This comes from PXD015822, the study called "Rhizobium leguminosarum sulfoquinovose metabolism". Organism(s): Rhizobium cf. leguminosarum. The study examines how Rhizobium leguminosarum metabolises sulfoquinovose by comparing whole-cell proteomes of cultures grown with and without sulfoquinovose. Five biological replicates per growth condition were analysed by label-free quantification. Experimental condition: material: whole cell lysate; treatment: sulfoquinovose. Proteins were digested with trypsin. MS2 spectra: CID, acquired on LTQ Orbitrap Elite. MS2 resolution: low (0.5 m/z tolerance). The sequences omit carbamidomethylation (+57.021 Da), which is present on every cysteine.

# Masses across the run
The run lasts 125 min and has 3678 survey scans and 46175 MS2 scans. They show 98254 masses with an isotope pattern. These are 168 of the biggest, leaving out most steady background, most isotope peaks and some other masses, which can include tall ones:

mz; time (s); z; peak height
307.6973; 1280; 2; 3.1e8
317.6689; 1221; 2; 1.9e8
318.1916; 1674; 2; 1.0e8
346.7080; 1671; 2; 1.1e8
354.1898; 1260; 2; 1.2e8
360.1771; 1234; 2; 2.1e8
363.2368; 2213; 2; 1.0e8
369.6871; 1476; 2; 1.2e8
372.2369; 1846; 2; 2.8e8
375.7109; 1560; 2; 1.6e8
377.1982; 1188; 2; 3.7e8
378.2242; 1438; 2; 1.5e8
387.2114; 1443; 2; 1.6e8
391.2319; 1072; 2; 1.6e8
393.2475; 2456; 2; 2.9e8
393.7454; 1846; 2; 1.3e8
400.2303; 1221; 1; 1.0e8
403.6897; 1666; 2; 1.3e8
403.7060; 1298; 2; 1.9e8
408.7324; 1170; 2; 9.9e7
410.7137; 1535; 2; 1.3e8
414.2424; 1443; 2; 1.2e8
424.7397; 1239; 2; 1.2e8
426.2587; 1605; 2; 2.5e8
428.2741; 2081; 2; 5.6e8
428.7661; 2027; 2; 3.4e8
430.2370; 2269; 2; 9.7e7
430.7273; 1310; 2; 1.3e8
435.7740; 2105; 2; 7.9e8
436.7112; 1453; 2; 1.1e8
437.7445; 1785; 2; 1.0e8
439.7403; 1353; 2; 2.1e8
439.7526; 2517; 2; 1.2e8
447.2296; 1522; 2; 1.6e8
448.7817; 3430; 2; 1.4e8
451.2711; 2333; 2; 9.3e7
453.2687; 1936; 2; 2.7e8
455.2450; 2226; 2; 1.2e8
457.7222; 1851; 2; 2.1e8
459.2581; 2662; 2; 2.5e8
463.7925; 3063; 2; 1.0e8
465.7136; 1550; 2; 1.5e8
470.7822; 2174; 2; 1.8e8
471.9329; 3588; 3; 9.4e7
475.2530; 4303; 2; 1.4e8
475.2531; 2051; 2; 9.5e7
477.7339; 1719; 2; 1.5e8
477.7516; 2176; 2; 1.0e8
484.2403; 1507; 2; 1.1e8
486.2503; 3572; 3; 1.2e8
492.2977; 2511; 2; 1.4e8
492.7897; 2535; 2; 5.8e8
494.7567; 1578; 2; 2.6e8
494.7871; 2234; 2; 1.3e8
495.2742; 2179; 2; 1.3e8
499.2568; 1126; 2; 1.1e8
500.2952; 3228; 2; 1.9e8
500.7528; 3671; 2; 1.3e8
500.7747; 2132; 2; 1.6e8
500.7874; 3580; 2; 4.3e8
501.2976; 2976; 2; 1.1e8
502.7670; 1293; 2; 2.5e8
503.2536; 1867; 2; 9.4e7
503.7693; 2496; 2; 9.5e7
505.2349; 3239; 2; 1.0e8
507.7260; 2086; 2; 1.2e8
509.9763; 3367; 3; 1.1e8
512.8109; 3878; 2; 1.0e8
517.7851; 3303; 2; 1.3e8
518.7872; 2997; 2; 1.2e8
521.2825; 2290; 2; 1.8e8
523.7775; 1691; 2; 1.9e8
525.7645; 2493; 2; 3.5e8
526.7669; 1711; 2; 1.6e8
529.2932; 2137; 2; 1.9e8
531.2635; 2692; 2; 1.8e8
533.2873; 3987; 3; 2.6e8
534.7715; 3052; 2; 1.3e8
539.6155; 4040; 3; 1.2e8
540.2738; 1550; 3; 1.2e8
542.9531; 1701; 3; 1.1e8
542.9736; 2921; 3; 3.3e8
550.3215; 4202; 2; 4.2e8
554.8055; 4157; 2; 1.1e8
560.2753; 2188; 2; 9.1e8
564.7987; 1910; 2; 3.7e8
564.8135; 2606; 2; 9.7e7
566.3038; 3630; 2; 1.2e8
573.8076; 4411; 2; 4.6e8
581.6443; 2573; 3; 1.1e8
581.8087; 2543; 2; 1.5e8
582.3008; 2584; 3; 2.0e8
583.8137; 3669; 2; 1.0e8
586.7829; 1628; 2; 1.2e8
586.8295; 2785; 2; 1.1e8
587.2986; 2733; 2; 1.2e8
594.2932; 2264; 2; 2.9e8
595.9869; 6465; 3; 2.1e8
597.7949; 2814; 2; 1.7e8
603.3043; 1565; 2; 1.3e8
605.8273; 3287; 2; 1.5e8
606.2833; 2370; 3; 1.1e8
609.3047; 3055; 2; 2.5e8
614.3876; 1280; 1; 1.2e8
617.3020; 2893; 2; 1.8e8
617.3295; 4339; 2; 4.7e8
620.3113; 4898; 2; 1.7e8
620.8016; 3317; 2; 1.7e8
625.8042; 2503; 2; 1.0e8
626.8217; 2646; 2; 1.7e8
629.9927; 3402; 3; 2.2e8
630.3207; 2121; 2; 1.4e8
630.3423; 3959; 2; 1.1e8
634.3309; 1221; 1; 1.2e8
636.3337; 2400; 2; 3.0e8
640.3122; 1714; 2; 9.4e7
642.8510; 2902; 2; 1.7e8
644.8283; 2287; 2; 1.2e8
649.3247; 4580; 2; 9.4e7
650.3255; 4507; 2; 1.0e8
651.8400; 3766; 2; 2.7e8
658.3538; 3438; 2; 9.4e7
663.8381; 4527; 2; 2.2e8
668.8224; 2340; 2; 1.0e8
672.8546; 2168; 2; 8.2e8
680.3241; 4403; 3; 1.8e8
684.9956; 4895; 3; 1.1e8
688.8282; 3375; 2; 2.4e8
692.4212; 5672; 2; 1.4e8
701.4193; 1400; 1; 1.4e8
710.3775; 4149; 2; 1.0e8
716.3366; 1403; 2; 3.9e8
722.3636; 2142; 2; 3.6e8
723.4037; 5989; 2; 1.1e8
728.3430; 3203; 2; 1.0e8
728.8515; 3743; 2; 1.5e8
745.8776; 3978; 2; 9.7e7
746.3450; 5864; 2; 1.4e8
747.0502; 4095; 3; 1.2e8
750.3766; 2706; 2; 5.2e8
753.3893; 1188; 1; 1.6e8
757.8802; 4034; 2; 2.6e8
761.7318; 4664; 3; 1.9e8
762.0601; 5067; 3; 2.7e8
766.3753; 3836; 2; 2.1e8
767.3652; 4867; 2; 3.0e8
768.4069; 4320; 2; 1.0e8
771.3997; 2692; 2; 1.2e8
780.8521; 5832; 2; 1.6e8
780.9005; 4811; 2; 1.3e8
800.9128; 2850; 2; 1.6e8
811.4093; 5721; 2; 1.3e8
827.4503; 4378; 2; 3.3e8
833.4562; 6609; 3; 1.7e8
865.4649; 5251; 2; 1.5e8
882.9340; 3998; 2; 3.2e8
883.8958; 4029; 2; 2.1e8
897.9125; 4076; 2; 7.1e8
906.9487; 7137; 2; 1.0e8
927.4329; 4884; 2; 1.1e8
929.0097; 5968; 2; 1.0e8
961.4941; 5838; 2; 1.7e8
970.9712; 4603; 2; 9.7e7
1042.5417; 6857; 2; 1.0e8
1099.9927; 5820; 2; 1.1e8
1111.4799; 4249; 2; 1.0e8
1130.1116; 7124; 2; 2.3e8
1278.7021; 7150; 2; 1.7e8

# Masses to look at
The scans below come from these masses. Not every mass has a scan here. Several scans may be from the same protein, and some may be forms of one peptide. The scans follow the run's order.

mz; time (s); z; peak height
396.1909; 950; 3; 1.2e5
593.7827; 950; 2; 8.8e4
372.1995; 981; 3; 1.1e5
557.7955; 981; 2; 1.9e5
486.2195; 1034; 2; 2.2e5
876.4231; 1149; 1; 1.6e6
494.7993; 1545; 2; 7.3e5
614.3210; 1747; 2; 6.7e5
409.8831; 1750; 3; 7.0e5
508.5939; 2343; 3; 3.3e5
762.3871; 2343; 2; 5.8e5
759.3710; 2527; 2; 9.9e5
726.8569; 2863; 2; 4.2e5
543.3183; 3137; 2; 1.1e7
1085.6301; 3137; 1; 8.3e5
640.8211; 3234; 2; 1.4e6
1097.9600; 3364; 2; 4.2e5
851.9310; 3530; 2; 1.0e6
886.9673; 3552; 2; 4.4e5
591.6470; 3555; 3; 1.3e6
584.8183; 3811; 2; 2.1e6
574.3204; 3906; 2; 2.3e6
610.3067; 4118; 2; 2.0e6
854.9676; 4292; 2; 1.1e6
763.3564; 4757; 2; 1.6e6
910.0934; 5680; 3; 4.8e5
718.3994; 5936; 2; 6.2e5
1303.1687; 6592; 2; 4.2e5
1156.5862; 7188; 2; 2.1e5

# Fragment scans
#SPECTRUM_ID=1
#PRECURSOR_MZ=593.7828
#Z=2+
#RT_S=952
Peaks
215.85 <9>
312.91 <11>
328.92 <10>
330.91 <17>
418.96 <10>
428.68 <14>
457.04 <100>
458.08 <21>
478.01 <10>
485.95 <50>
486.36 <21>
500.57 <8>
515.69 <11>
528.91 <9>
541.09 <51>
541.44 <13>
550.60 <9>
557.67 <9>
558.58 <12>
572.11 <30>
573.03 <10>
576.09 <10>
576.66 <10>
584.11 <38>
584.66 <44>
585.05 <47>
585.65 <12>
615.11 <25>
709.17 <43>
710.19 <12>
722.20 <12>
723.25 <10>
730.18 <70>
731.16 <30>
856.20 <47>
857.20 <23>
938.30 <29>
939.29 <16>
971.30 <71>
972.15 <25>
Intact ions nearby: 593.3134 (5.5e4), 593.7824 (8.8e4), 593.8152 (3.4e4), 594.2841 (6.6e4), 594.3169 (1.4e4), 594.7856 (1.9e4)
Top candidate: SKDFHDQGPR
ID confidence: 0.99
Runners-up: none
Peaks accounted for: b2+ at 215.85, b3-H2O+ at 312.91, y3+ at 328.92, b3+ at 330.91, y7++ at 428.68, y4+ at 457.04, y4+ M+1 at 458.08, b4+ at 478.01, y8++ at 485.95, y5+ at 572.11, y5+ M+1 at 573.03, parent-H2O++ at 585.05, b5+ at 615.11, y6+ at 709.17, y6+ M+1 at 710.19, b6+ at 730.18, b6+ M+1 at 731.16, y7+ at 856.20, y7+ M+1 at 857.20, y8+ at 971.30, y8+ M+1 at 972.15

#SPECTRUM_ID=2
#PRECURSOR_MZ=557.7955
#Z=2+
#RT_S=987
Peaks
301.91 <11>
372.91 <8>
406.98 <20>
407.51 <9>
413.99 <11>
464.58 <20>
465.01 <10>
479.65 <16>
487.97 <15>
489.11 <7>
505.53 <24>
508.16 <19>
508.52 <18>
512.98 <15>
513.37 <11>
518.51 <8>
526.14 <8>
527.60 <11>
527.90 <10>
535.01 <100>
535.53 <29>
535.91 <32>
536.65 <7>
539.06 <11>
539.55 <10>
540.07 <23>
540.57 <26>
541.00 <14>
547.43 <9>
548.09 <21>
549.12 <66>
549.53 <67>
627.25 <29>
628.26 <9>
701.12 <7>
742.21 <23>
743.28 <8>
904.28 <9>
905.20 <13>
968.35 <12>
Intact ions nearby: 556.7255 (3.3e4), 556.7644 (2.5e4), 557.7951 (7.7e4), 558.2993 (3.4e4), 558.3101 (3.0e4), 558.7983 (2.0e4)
Top candidate: VSDADGRPAVK
ID confidence: 0.99
Runners-up: none
Peaks accounted for: b3+ at 301.91, b4+ at 372.91, y4+ at 413.99, y9++ at 464.58, b5+ at 487.97, y10++ at 508.16, parent-NH3++ at 549.53, y6+ at 627.25, y6+ M+1 at 628.26, b7+ at 701.12, y7+ at 742.21, y7+ M+1 at 743.28, b10+ at 968.35

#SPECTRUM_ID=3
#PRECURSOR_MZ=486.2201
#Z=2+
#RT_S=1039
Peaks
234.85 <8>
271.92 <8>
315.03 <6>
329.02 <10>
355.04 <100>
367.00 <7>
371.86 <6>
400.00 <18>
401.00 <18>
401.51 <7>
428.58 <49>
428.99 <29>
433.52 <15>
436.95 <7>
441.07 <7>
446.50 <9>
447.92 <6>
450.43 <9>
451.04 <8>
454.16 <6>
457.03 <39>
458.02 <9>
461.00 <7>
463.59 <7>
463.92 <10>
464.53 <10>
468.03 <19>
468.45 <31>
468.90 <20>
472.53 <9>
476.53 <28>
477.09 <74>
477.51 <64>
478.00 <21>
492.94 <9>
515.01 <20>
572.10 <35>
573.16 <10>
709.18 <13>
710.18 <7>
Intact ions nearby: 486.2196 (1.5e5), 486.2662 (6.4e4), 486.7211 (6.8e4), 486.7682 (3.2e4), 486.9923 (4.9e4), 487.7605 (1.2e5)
Against scan 1, the neutral mass is about 215.13 Da lighter. The peaks in common include that scan's y3+, y4+, y5+, y6+ and y7++. Moved by the same mass: scan 1's b5+ to 400.00 (b3+ here), b6+ to 515.01 (b4+ here).
Top candidate: DFHDQGPR
ID confidence: 0.99
Runners-up: none
Peaks accounted for: a2+ at 234.85, y2+ at 271.92, y3+ at 329.02, y6++ at 355.04, b3+ at 400.00, y7++ at 428.58, y4+ at 457.03, y4+ M+1 at 458.02, parent-H2O++ at 477.09, b4+ at 515.01, y5+ at 572.10, y5+ M+1 at 573.16, y6+ at 709.18, y6+ M+1 at 710.18

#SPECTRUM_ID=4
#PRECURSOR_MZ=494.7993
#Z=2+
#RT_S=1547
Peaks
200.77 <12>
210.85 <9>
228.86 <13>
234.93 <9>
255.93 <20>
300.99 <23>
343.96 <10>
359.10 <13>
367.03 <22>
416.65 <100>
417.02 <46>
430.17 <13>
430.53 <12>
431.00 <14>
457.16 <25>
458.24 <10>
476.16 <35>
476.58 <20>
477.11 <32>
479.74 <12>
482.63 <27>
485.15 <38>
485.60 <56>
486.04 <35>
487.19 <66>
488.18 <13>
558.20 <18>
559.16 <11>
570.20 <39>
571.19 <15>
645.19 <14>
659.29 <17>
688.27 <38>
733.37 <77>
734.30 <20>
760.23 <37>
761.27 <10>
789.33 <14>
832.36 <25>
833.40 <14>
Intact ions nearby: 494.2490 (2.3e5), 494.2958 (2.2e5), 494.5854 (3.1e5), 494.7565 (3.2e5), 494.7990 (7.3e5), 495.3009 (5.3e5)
Top candidate: GVVYLRPGK
ID confidence: 0.98
Runners-up: none
Peaks accounted for: b3+ at 255.93, y3+ at 300.99, y6++ at 367.03, y7++ at 416.65, y4+ at 457.16, y4+ M+1 at 458.24, parent-H2O++ at 485.60, y5+ at 570.20, y5+ M+1 at 571.19, b6+ at 688.27, y6+ at 733.37, y6+ M+1 at 734.30, y7+ at 832.36, y7+ M+1 at 833.40

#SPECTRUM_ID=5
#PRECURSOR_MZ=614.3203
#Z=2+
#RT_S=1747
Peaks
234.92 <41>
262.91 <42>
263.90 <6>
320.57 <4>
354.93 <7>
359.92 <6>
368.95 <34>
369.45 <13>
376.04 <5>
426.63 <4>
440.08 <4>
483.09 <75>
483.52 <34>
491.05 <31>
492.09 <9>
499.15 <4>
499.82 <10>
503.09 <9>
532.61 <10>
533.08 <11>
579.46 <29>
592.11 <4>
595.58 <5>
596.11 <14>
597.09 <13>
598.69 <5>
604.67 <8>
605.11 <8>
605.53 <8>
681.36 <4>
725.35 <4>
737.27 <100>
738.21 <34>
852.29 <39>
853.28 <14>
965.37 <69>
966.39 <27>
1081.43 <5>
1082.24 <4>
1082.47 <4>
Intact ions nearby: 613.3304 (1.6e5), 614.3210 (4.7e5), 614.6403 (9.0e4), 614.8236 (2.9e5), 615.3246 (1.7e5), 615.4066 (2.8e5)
Top candidate: YVLDPHGEVAK
ID confidence: 0.99
Runners-up: none
Peaks accounted for: a2+ at 234.92, b2+ at 262.91, y6++ at 320.57, y7++ at 368.95, b3+ at 376.04, y8++ at 426.63, y9++ at 483.09, b4+ at 491.05, b4+ M+1 at 492.09, y5+ at 503.09, y10++ at 533.08, parent-H2O++ at 605.11, b6+ at 725.35, y7+ at 737.27, y7+ M+1 at 738.21, y8+ at 852.29, y8+ M+1 at 853.28, y9+ at 965.37, y9+ M+1 at 966.39, b10+ at 1081.43, b10+ M+1 at 1082.24

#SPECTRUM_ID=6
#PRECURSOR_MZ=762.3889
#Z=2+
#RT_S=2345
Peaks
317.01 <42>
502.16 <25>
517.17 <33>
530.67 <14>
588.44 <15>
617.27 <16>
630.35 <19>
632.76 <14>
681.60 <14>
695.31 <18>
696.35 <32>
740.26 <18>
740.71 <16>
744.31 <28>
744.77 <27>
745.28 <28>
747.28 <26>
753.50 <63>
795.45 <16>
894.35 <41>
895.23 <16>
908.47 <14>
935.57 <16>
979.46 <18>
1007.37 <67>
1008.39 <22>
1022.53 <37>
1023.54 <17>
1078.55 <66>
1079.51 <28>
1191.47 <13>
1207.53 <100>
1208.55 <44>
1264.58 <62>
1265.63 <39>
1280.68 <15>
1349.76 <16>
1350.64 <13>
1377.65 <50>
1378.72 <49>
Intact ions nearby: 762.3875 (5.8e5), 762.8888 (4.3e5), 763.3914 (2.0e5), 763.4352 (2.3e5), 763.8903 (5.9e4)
Top candidate: SREESGTFLAEGLK
ID confidence: 0.99
Runners-up: none
Peaks accounted for: y3+ at 317.01, b4+ at 502.16, y5+ at 517.17, y6+ at 630.35, b12++ at 632.76, b7+ at 747.28, parent-H2O++ at 753.50, b8+ at 894.35, b8+ M+1 at 895.23, y9+ at 935.57, a9+ at 979.46, b9+ at 1007.37, b9+ M+1 at 1008.39, y10+ at 1022.53, y10+ M+1 at 1023.54, b10+ at 1078.55, b10+ M+1 at 1079.51, b11+ at 1207.53, b11+ M+1 at 1208.55, b12+ at 1264.58, b12+ M+1 at 1265.63, y12+ at 1280.68, b13+ at 1377.65, b13+ M+1 at 1378.72

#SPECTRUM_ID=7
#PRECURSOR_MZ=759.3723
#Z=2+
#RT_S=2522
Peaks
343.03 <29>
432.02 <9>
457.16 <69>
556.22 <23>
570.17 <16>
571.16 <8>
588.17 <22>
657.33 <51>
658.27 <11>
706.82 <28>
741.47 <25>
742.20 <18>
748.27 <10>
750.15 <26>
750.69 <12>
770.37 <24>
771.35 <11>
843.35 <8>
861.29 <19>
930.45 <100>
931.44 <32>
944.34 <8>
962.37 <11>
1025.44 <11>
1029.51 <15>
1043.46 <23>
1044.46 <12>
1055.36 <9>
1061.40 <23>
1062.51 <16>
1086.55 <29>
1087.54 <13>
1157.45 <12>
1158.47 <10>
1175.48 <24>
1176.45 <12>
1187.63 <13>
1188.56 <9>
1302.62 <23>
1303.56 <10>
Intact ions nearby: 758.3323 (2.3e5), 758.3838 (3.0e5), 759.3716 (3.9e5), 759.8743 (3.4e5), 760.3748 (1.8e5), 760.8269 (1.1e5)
Top candidate: SQDTGVCLTVNPAR
ID confidence: 0.99
Runners-up: none
Peaks accounted for: y3+ at 343.03, b4+ at 432.02, y4+ at 457.16, y5+ at 556.22, b6-H2O+ at 570.17, b6+ at 588.17, y6+ at 657.33, y6+ M+1 at 658.27, b7+ at 748.27, parent-H2O++ at 750.15, y7+ at 770.37, y7+ M+1 at 771.35, b8-H2O+ at 843.35, b8+ at 861.29, y8+ at 930.45, y8+ M+1 at 931.44, b9-H2O+ at 944.34, b9+ at 962.37, y9+ at 1029.51, b10-H2O+ at 1043.46, b10-H2O+ M+1 at 1044.46, b10+ at 1061.40, b10+ M+1 at 1062.51, y10+ at 1086.55, y10+ M+1 at 1087.54, b11-H2O+ at 1157.45, b11+ at 1175.48, b11+ M+1 at 1176.45, y11+ at 1187.63, y11+ M+1 at 1188.56, y12+ at 1302.62, y12+ M+1 at 1303.56

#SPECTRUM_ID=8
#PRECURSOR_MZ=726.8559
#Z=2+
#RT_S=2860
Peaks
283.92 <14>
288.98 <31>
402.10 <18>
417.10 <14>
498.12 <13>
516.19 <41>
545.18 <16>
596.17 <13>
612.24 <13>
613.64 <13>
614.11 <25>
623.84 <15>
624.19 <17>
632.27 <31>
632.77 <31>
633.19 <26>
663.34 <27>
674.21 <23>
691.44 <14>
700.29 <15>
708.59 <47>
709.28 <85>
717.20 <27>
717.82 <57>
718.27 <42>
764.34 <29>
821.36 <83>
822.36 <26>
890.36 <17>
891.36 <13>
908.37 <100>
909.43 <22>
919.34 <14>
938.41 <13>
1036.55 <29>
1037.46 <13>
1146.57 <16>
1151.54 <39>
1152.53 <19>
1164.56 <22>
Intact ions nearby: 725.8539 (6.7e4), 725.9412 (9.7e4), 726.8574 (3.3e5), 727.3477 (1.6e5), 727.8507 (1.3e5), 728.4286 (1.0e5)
Top candidate: STIDQSGTFNLGGR
ID confidence: 0.95
Runners-up: none
Peaks accounted for: y3+ at 288.98, b4+ at 417.10, y5+ at 516.19, b5+ at 545.18, b6+ at 632.27, y12++ at 632.77, y6+ at 663.34, parent-H2O++ at 717.82, y7+ at 764.34, y8+ at 821.36, y8+ M+1 at 822.36, y9-H2O+ at 890.36, y9+ at 908.37, y9+ M+1 at 909.43, b9-H2O+ at 919.34, y10+ at 1036.55, y10+ M+1 at 1037.46, b11-H2O+ at 1146.57, y11+ at 1151.54, y11+ M+1 at 1152.53, b11+ at 1164.56

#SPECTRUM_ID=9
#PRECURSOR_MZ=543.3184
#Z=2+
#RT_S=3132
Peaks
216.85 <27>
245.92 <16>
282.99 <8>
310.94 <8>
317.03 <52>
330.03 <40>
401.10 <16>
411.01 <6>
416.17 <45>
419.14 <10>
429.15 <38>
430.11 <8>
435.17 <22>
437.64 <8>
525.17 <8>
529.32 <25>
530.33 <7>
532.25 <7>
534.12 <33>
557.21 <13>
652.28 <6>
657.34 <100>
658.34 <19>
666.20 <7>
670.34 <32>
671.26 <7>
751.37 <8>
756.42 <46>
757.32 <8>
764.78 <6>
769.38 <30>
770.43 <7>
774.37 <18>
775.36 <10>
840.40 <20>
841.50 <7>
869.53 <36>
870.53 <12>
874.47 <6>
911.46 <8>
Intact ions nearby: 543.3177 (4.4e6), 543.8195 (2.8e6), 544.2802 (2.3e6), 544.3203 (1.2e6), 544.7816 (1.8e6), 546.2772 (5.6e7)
Top candidate: SELVQIVAAR
ID confidence: 0.99
Runners-up: none
Peaks accounted for: y3+ at 317.03, b3+ at 330.03, a4+ at 401.10, b4-H2O+ at 411.01, y4+ at 416.17, b4+ at 429.15, b4+ M+1 at 430.11, y8++ at 435.17, y5+ at 529.32, y5+ M+1 at 530.33, parent-H2O++ at 534.12, b5+ at 557.21, b6-H2O+ at 652.28, y6+ at 657.34, y6+ M+1 at 658.34, b6+ at 670.34, b6+ M+1 at 671.26, b7-H2O+ at 751.37, y7+ at 756.42, y7+ M+1 at 757.32, b7+ at 769.38, b7+ M+1 at 770.43, b8+ at 840.40, b8+ M+1 at 841.50, y8+ at 869.53, y8+ M+1 at 870.53, b9+ at 911.46

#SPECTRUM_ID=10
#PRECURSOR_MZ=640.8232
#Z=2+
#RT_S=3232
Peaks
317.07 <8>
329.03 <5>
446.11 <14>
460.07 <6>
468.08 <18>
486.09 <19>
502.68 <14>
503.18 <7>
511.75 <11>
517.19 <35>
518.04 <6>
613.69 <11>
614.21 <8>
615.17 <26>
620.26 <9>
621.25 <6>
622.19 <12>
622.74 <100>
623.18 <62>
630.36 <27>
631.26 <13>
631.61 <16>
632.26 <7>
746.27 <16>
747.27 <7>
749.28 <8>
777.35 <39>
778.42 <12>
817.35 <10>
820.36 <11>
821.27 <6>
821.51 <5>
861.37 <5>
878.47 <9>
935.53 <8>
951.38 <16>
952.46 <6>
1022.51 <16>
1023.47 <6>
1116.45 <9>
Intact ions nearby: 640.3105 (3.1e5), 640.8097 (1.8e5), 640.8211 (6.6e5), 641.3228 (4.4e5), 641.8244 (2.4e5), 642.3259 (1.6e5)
Compared with scan 6, this peptide measures about 243.13 Da lighter. Recurring here: that scan's y3+, y5+, y6+, y9+ and y10+.
Top candidate: EESGTFLAEGLK
ID confidence: 0.99
Runners-up: none
Peaks accounted for: y3+ at 317.07, b3-NH3+ at 329.03, y4+ at 446.11, b5-H2O+ at 486.09, y10-H2O++ at 502.68, y10++ at 511.75, y5+ at 517.19, y5+ M+1 at 518.04, a6+ at 623.18, y6+ at 630.36, y6+ M+1 at 631.26, parent-H2O++ at 631.61, b7-H2O+ at 746.27, y7+ at 777.35, y7+ M+1 at 778.42, b8-H2O+ at 817.35, y8-NH3+ at 861.37, y8+ at 878.47, y9+ at 935.53, y10+ at 1022.51, y10+ M+1 at 1023.47, b11-H2O+ at 1116.45

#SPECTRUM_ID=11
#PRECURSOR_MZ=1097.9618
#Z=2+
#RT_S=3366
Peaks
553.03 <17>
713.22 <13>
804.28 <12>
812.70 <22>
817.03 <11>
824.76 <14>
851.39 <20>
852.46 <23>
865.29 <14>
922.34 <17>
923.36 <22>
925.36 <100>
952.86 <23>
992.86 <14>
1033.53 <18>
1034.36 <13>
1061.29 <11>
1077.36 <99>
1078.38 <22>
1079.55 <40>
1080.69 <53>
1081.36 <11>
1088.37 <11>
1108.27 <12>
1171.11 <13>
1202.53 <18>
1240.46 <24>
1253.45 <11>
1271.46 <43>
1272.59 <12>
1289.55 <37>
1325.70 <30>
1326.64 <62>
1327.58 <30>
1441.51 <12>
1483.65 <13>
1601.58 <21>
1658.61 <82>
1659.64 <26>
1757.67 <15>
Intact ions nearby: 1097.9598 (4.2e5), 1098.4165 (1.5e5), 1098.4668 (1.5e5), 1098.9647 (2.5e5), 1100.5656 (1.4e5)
Top candidate: no confident match

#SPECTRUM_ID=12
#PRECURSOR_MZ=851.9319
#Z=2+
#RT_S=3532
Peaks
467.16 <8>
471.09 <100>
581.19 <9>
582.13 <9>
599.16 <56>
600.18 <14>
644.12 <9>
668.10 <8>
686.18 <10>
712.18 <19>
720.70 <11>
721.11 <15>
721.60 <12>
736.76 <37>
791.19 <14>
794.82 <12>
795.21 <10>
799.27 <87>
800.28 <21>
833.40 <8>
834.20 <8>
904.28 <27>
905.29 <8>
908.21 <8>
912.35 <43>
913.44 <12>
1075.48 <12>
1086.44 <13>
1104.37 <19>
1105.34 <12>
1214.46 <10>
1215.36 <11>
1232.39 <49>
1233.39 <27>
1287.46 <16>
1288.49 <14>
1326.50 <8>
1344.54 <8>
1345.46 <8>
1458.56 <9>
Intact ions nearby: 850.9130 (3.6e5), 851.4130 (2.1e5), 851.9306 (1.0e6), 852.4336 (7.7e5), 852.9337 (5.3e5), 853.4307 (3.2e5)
Top candidate: VMAGGPDYISIQPGAAR
ID confidence: 0.99
Runners-up: none
Peaks accounted for: y5+ at 471.09, y6-H2O+ at 581.19, y6+ at 599.16, y6+ M+1 at 600.18, y12++ at 644.12, y7+ at 712.18, y15++ at 736.76, b8+ at 791.19, y8+ at 799.27, y8+ M+1 at 800.28, b9+ at 904.28, b9+ M+1 at 905.29, y9+ at 912.35, y9+ M+1 at 913.44, y10+ at 1075.48, b11-H2O+ at 1086.44, b11+ at 1104.37, b11+ M+1 at 1105.34, b12-H2O+ at 1214.46, b12-NH3+ at 1215.36, b12+ at 1232.39, b12+ M+1 at 1233.39, y12+ at 1287.46, y12+ M+1 at 1288.49, y13-H2O+ at 1326.50, y13+ at 1344.54, y13+ M+1 at 1345.46

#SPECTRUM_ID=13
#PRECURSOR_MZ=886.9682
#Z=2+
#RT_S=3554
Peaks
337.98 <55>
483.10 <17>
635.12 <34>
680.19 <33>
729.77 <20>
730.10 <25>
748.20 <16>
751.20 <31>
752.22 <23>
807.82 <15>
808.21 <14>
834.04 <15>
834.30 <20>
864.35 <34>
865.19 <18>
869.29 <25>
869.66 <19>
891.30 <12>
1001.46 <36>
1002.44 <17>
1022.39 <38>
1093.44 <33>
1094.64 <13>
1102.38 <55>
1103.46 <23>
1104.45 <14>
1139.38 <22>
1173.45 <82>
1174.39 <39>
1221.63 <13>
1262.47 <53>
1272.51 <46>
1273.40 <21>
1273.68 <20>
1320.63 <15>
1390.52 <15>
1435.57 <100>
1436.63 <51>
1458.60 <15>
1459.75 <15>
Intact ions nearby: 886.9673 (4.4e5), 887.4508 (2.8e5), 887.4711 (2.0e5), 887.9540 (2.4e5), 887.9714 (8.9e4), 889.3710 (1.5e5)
Top candidate: SAGVSVVATHLAGAVDYR
ID confidence: 0.99
Runners-up: none
Peaks accounted for: y2+ at 337.98, b6-H2O+ at 483.10, y6+ at 680.19, y14++ at 729.77, y7+ at 751.20, y16++ at 807.82, y17-H2O++ at 834.30, y8+ at 864.35, y8+ M+1 at 865.19, b10-H2O+ at 891.30, y9+ at 1001.46, y9+ M+1 at 1002.44, b11+ at 1022.39, b12+ at 1093.44, y10+ at 1102.38, y10+ M+1 at 1103.46, y11+ at 1173.45, y11+ M+1 at 1174.39, b14+ at 1221.63, y12+ at 1272.51, y12+ M+1 at 1273.40, b15+ at 1320.63, b16+ at 1435.57, b16+ M+1 at 1436.63, y14+ at 1458.60, y14+ M+1 at 1459.75

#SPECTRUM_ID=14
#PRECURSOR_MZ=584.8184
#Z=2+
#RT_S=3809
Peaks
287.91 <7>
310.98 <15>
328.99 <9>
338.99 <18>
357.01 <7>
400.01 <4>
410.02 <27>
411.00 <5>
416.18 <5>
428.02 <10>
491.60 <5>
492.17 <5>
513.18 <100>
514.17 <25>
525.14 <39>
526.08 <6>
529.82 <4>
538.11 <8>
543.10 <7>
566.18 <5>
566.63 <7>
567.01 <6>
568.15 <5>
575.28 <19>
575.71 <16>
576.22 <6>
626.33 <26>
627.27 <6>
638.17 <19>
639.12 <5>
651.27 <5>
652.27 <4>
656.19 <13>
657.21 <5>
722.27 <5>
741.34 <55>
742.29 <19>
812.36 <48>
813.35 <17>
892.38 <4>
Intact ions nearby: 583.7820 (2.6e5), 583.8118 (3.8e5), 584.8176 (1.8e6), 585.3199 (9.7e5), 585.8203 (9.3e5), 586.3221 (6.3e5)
Top candidate: EGGLADLPGALR
ID confidence: 0.99
Runners-up: none
Peaks accounted for: a4+ at 328.99, b4-H2O+ at 338.99, b4+ at 357.01, a5+ at 400.01, b5-H2O+ at 410.02, b5-H2O+ M+1 at 411.00, y4+ at 416.18, b5+ at 428.02, y5+ at 513.18, y5+ M+1 at 514.17, b6-H2O+ at 525.14, b6-H2O+ M+1 at 526.08, b6+ at 543.10, parent-H2O++ at 575.71, y6+ at 626.33, y6+ M+1 at 627.27, b7-H2O+ at 638.17, b7-H2O+ M+1 at 639.12, b7+ at 656.19, b7+ M+1 at 657.21, y7+ at 741.34, y7+ M+1 at 742.29, y8+ at 812.36, y8+ M+1 at 813.35

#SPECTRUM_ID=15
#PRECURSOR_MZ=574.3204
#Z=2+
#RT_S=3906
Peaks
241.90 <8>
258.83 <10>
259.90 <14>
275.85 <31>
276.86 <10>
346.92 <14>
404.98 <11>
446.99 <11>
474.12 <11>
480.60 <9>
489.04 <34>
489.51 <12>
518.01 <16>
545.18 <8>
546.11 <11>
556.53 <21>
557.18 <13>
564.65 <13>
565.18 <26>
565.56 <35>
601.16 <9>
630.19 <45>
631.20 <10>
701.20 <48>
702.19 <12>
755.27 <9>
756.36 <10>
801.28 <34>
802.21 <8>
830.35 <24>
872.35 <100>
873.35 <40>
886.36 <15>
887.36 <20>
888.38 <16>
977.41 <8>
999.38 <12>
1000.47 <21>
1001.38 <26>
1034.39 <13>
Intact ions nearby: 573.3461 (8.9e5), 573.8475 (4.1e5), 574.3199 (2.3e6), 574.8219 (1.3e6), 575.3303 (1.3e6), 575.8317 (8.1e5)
Top candidate: IGFEAGVDVIK
ID confidence: 0.99
Runners-up: none
Peaks accounted for: y2-H2O+ at 241.90, y2+ at 259.90, b4+ at 446.99, y4+ at 474.12, y9++ at 489.04, b5+ at 518.01, b6-H2O+ at 557.18, parent-H2O++ at 565.56, y6+ at 630.19, y6+ M+1 at 631.20, y7+ at 701.20, y7+ M+1 at 702.19, y8+ at 830.35, y9+ at 977.41, b10+ at 1001.38, y10+ at 1034.39

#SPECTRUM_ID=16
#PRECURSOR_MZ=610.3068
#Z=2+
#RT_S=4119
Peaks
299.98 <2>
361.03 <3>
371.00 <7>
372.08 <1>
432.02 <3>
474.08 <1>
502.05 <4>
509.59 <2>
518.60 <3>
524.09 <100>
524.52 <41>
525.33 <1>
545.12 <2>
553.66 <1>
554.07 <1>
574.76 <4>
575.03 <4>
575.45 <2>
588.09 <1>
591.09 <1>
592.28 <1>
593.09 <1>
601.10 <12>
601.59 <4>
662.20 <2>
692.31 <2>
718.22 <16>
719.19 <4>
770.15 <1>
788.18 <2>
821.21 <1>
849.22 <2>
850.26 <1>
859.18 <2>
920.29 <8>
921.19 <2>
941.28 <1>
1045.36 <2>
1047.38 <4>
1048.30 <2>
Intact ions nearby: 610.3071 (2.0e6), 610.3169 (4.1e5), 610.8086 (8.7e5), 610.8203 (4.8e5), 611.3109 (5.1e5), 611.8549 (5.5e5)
Top candidate: ATPEEFIAWR
ID confidence: 0.99
Runners-up: none
Peaks accounted for: y2+ at 361.03, a4+ at 371.00, y3+ at 432.02, y8++ at 524.09, y4+ at 545.12, y9++ at 574.76, parent-H2O++ at 601.10, b7+ at 788.18, b8+ at 859.18, b9+ at 1045.36, y8+ at 1047.38, y8+ M+1 at 1048.30

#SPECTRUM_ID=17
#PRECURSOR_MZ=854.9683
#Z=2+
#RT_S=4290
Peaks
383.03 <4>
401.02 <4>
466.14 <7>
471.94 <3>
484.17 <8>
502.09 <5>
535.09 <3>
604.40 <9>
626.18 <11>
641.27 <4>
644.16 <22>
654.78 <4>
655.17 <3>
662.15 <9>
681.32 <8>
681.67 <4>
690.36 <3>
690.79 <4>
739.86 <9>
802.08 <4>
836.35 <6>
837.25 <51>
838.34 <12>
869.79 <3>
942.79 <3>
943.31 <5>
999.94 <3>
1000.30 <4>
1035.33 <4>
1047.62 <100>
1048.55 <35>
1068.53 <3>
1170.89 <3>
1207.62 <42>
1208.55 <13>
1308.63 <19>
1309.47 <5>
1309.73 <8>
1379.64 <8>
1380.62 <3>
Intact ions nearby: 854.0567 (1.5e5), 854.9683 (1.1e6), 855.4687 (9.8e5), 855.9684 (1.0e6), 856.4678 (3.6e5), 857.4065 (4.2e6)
Top candidate: ETVATCPIPVVIAGGPK
ID confidence: 0.90
Runners-up: none
Peaks accounted for: b4-H2O+ at 383.03, b4+ at 401.02, b5-H2O+ at 484.17, b5+ at 502.09, y12++ at 604.40, y7+ at 641.27, b6-H2O+ at 644.16, y13++ at 654.78, b6+ at 662.15, y14-H2O++ at 681.32, y14++ at 690.36, y15++ at 739.86, y9+ at 837.25, y9+ M+1 at 838.34, y11+ at 1047.62, y11+ M+1 at 1048.55, b10+ at 1068.53, y12+ at 1207.62, y12+ M+1 at 1208.55, y13+ at 1308.63, y13+ M+1 at 1309.47, y14+ at 1379.64

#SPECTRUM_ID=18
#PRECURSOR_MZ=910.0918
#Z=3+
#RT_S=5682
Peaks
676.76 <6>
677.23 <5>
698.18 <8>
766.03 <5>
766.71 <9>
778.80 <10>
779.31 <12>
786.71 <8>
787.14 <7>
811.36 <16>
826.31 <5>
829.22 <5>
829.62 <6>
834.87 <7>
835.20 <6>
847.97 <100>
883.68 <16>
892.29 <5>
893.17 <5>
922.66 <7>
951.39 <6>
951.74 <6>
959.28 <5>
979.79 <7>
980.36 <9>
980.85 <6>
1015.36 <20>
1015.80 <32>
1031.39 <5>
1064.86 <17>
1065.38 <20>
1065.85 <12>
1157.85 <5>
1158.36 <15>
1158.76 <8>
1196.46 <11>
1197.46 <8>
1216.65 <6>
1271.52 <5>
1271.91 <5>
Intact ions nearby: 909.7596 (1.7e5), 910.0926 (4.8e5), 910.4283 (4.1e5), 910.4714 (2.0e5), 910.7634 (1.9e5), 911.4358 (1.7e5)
Top candidate: DAPEWVADWTGFRPDSAPPIEGGEK at M+1
ID confidence: 0.90
Runners-up: none
Peaks accounted for: y13++ at 676.76, b6+ at 698.18, b13++ or y21-H2O+++ at 766.71, y15++ at 779.31, y8+ at 826.31, y16++ at 829.62, y23+++ at 847.97, y17++ at 922.66, b17++ at 951.39, y18++ at 980.36, y19++ at 1015.80, y20++ at 1065.38, y21++ at 1158.36, y12+ at 1196.46, y12+ M+1 at 1197.46

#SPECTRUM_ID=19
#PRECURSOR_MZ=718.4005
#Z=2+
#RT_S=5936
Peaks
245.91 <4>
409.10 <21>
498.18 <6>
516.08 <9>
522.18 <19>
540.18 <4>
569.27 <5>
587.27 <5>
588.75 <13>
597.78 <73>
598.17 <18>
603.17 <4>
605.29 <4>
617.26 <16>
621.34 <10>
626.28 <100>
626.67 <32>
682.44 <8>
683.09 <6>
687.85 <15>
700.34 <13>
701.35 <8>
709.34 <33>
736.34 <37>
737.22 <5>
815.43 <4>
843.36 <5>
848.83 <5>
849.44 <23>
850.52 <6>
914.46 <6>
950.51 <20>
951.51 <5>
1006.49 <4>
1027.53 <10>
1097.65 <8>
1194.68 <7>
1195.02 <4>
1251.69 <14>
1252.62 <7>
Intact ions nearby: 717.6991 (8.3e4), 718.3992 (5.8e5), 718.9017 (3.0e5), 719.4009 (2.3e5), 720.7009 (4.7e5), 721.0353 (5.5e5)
Top candidate: ALGPFTLDVLYAR
ID confidence: 0.99
Runners-up: none
Peaks accounted for: y3+ at 409.10, y4+ at 522.18, b6-H2O+ at 569.27, b6+ at 587.27, y10-H2O++ at 588.75, y10++ at 597.78, y11-H2O++ at 617.26, y5+ at 621.34, y11++ at 626.28, b7-H2O+ at 682.44, y12++ at 683.09, b7+ at 700.34, parent-H2O++ at 709.34, y6+ at 736.34, y6+ M+1 at 737.22, b8+ at 815.43, y7+ at 849.44, y7+ M+1 at 850.52, b9+ at 914.46, y8+ at 950.51, y8+ M+1 at 951.51, b10+ at 1027.53, y9+ at 1097.65, y10+ at 1194.68, y11+ at 1251.69, y11+ M+1 at 1252.62

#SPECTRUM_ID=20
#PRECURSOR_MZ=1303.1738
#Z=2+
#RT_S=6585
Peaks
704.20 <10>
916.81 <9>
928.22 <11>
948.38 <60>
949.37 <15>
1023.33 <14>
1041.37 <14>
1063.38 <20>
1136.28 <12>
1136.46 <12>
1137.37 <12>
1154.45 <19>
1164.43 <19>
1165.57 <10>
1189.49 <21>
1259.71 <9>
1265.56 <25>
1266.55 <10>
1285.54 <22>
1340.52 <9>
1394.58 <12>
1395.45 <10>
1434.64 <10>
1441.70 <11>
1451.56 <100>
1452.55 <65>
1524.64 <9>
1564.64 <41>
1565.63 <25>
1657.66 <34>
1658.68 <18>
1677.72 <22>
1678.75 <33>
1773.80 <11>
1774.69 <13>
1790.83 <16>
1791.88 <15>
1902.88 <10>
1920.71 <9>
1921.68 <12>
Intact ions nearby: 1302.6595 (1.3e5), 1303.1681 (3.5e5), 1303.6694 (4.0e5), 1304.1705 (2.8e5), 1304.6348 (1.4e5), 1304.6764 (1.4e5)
Top candidate: TADAAGASGIILLGETTDPFSLETVR
ID confidence: 0.45
Runners-up: TADAAGASGIILIGETTDPFSLETVR (0.45)
Peaks accounted for (top candidate): y6+ at 704.20, b11+ at 928.22, y8+ at 948.38, y8+ M+1 at 949.37, b12-H2O+ at 1023.33, b12+ at 1041.37, y9+ at 1063.38, b13-H2O+ at 1136.46, b13+ at 1154.45, y10+ at 1164.43, y10+ M+1 at 1165.57, y11+ at 1265.56, y11+ M+1 at 1266.55, b15+ at 1340.52, y12+ at 1394.58, y12+ M+1 at 1395.45, b16+ at 1441.70, y13+ at 1451.56, y13+ M+1 at 1452.55, b17-H2O+ at 1524.64, y14+ at 1564.64, y14+ M+1 at 1565.63, b18+ at 1657.66, b18+ M+1 at 1658.68, y15+ at 1677.72, y16-NH3+ at 1773.80, y16-NH3+ M+1 at 1774.69, y16+ at 1790.83, y16+ M+1 at 1791.88

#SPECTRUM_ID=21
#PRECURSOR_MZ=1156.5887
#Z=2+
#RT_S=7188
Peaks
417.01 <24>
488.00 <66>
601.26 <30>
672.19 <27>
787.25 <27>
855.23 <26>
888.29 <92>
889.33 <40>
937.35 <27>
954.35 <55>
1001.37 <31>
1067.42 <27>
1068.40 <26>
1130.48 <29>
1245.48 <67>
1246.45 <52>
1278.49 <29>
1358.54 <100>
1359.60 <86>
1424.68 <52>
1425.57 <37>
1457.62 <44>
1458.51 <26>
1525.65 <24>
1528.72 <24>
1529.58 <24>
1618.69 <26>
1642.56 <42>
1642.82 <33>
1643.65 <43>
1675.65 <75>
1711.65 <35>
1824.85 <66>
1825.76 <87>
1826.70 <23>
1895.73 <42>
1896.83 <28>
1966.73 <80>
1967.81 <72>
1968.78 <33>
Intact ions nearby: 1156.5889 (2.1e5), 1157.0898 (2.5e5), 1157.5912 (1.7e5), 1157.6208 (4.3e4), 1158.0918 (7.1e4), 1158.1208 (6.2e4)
Top candidate: DVENIVNAVLDEITDALAAGNR
ID confidence: 0.99
Runners-up: none
Peaks accounted for: y4+ at 417.01, y5+ at 488.00, y6+ at 601.26, y7+ at 672.19, y8+ at 787.25, b8+ at 855.23, y9+ at 888.29, y9+ M+1 at 889.33, b9-NH3+ at 937.35, b9+ at 954.35, y10+ at 1001.37, b10+ at 1067.42, y11+ at 1130.48, y12+ at 1245.48, y12+ M+1 at 1246.45, y13+ at 1358.54, y13+ M+1 at 1359.60, b13+ at 1424.68, b13+ M+1 at 1425.57, y14+ at 1457.62, y14+ M+1 at 1458.51, b14+ at 1525.65, y15+ at 1528.72, y15+ M+1 at 1529.58, y16+ at 1642.56, b16+ at 1711.65, b17+ at 1824.85, b17+ M+1 at 1825.76, b18+ at 1895.73, b18+ M+1 at 1896.83, b19+ at 1966.73, b19+ M+1 at 1967.81

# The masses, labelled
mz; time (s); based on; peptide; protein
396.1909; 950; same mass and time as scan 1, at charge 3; SKDFHDQGPR; RNA methyltransferase (A0A179C0N9)
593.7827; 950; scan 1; SKDFHDQGPR; RNA methyltransferase (A0A179C0N9)
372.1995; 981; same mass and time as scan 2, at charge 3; VSDADGRPAVK; pncB
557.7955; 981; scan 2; VSDADGRPAVK; pncB
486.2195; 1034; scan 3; DFHDQGPR; RNA methyltransferase (A0A179C0N9)
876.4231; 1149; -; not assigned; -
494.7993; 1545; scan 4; GVVYLRPGK; Formaldehyde dehydrogenase, glutathione-independent (A0A154IR34)
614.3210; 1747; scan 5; YVLDPHGEVAK; Formaldehyde dehydrogenase, glutathione-independent (A0A154IR34)
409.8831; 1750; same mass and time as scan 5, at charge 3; YVLDPHGEVAK; Formaldehyde dehydrogenase, glutathione-independent (A0A154IR34)
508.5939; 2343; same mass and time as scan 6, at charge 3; SREESGTFLAEGLK; RNA methyltransferase (A0A179C0N9)
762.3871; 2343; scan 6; SREESGTFLAEGLK; RNA methyltransferase (A0A179C0N9)
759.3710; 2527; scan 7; SQDTGVCLTVNPAR; Formaldehyde dehydrogenase, glutathione-independent (A0A154IR34)
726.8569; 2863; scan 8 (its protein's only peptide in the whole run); STIDQSGTFNLGGR; Oxidoreductase (A0A179BDH2) (rests on one peptide)
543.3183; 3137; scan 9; SELVQIVAAR; ihfB
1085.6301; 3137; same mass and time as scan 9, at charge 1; SELVQIVAAR; ihfB
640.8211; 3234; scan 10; EESGTFLAEGLK; RNA methyltransferase (A0A179C0N9)
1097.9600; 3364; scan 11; not assigned; -
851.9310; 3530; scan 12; VMAGGPDYISIQPGAAR; Aldolase (A0A179BLV0)
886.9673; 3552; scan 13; SAGVSVVATHLAGAVDYR; RNA methyltransferase (A0A179C0N9)
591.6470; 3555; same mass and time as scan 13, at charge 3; SAGVSVVATHLAGAVDYR; RNA methyltransferase (A0A179C0N9)
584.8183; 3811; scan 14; EGGLADLPGALR; Aldolase (A0A179BLV0)
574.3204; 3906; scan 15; IGFEAGVDVIK; Aldolase (A0A179BLV0)
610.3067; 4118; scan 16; ATPEEFIAWR; RNA methyltransferase (A0A179C0N9)
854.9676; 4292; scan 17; ETVATCPIPVVIAGGPK; Aldolase (A0A179BLV0)
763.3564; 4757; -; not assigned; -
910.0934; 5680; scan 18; DAPEWVADWTGFRPDSAPPIEGGEK at M+1; pncB
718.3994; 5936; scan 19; ALGPFTLDVLYAR; pncB
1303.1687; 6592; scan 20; TADAAGASGIILLGETTDPFSLETVR (I or L uncertain); RNA methyltransferase (A0A179C0N9)
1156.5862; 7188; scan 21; DVENIVNAVLDEITDALAAGNR; ihfB

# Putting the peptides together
- Scans 1, 3, 6, 10, 13, 16 and 20: 7 peptides of RNA methyltransferase (A4U53_11050, A0A179C0N9, Rhizobium leguminosarum). These scans cover residues 2-11, 38-51, 152-177, 191-200 and 202-219 of its 286 residues.
- Scans 2, 18 and 19: 3 peptides of Nicotinate phosphoribosyltransferase (pncB, B5ZWU4, Rhizobium leguminosarum). These scans cover residues 159-171, 293-317 and 390-400 of its 434 residues.
- Scans 4, 5 and 7: 3 peptides of Formaldehyde dehydrogenase, glutathione-independent (A4A59_09470, A0A154IR34, Rhizobium leguminosarum). These scans cover residues 6-14, 106-119 and 384-394 of its 396 residues.
- Scans 9 and 21: 2 peptides of Integration host factor subunit beta (ihfB, B5ZN05, Rhizobium leguminosarum). These scans cover residues 4-13 and 21-42 of its 99 residues.
- Scans 12, 14, 15 and 17: 4 peptides of Aldolase (A4U53_03430, A0A179BLV0, Rhizobium leguminosarum). These scans cover residues 36-47, 49-65, 168-178 and 190-206 of its 266 residues.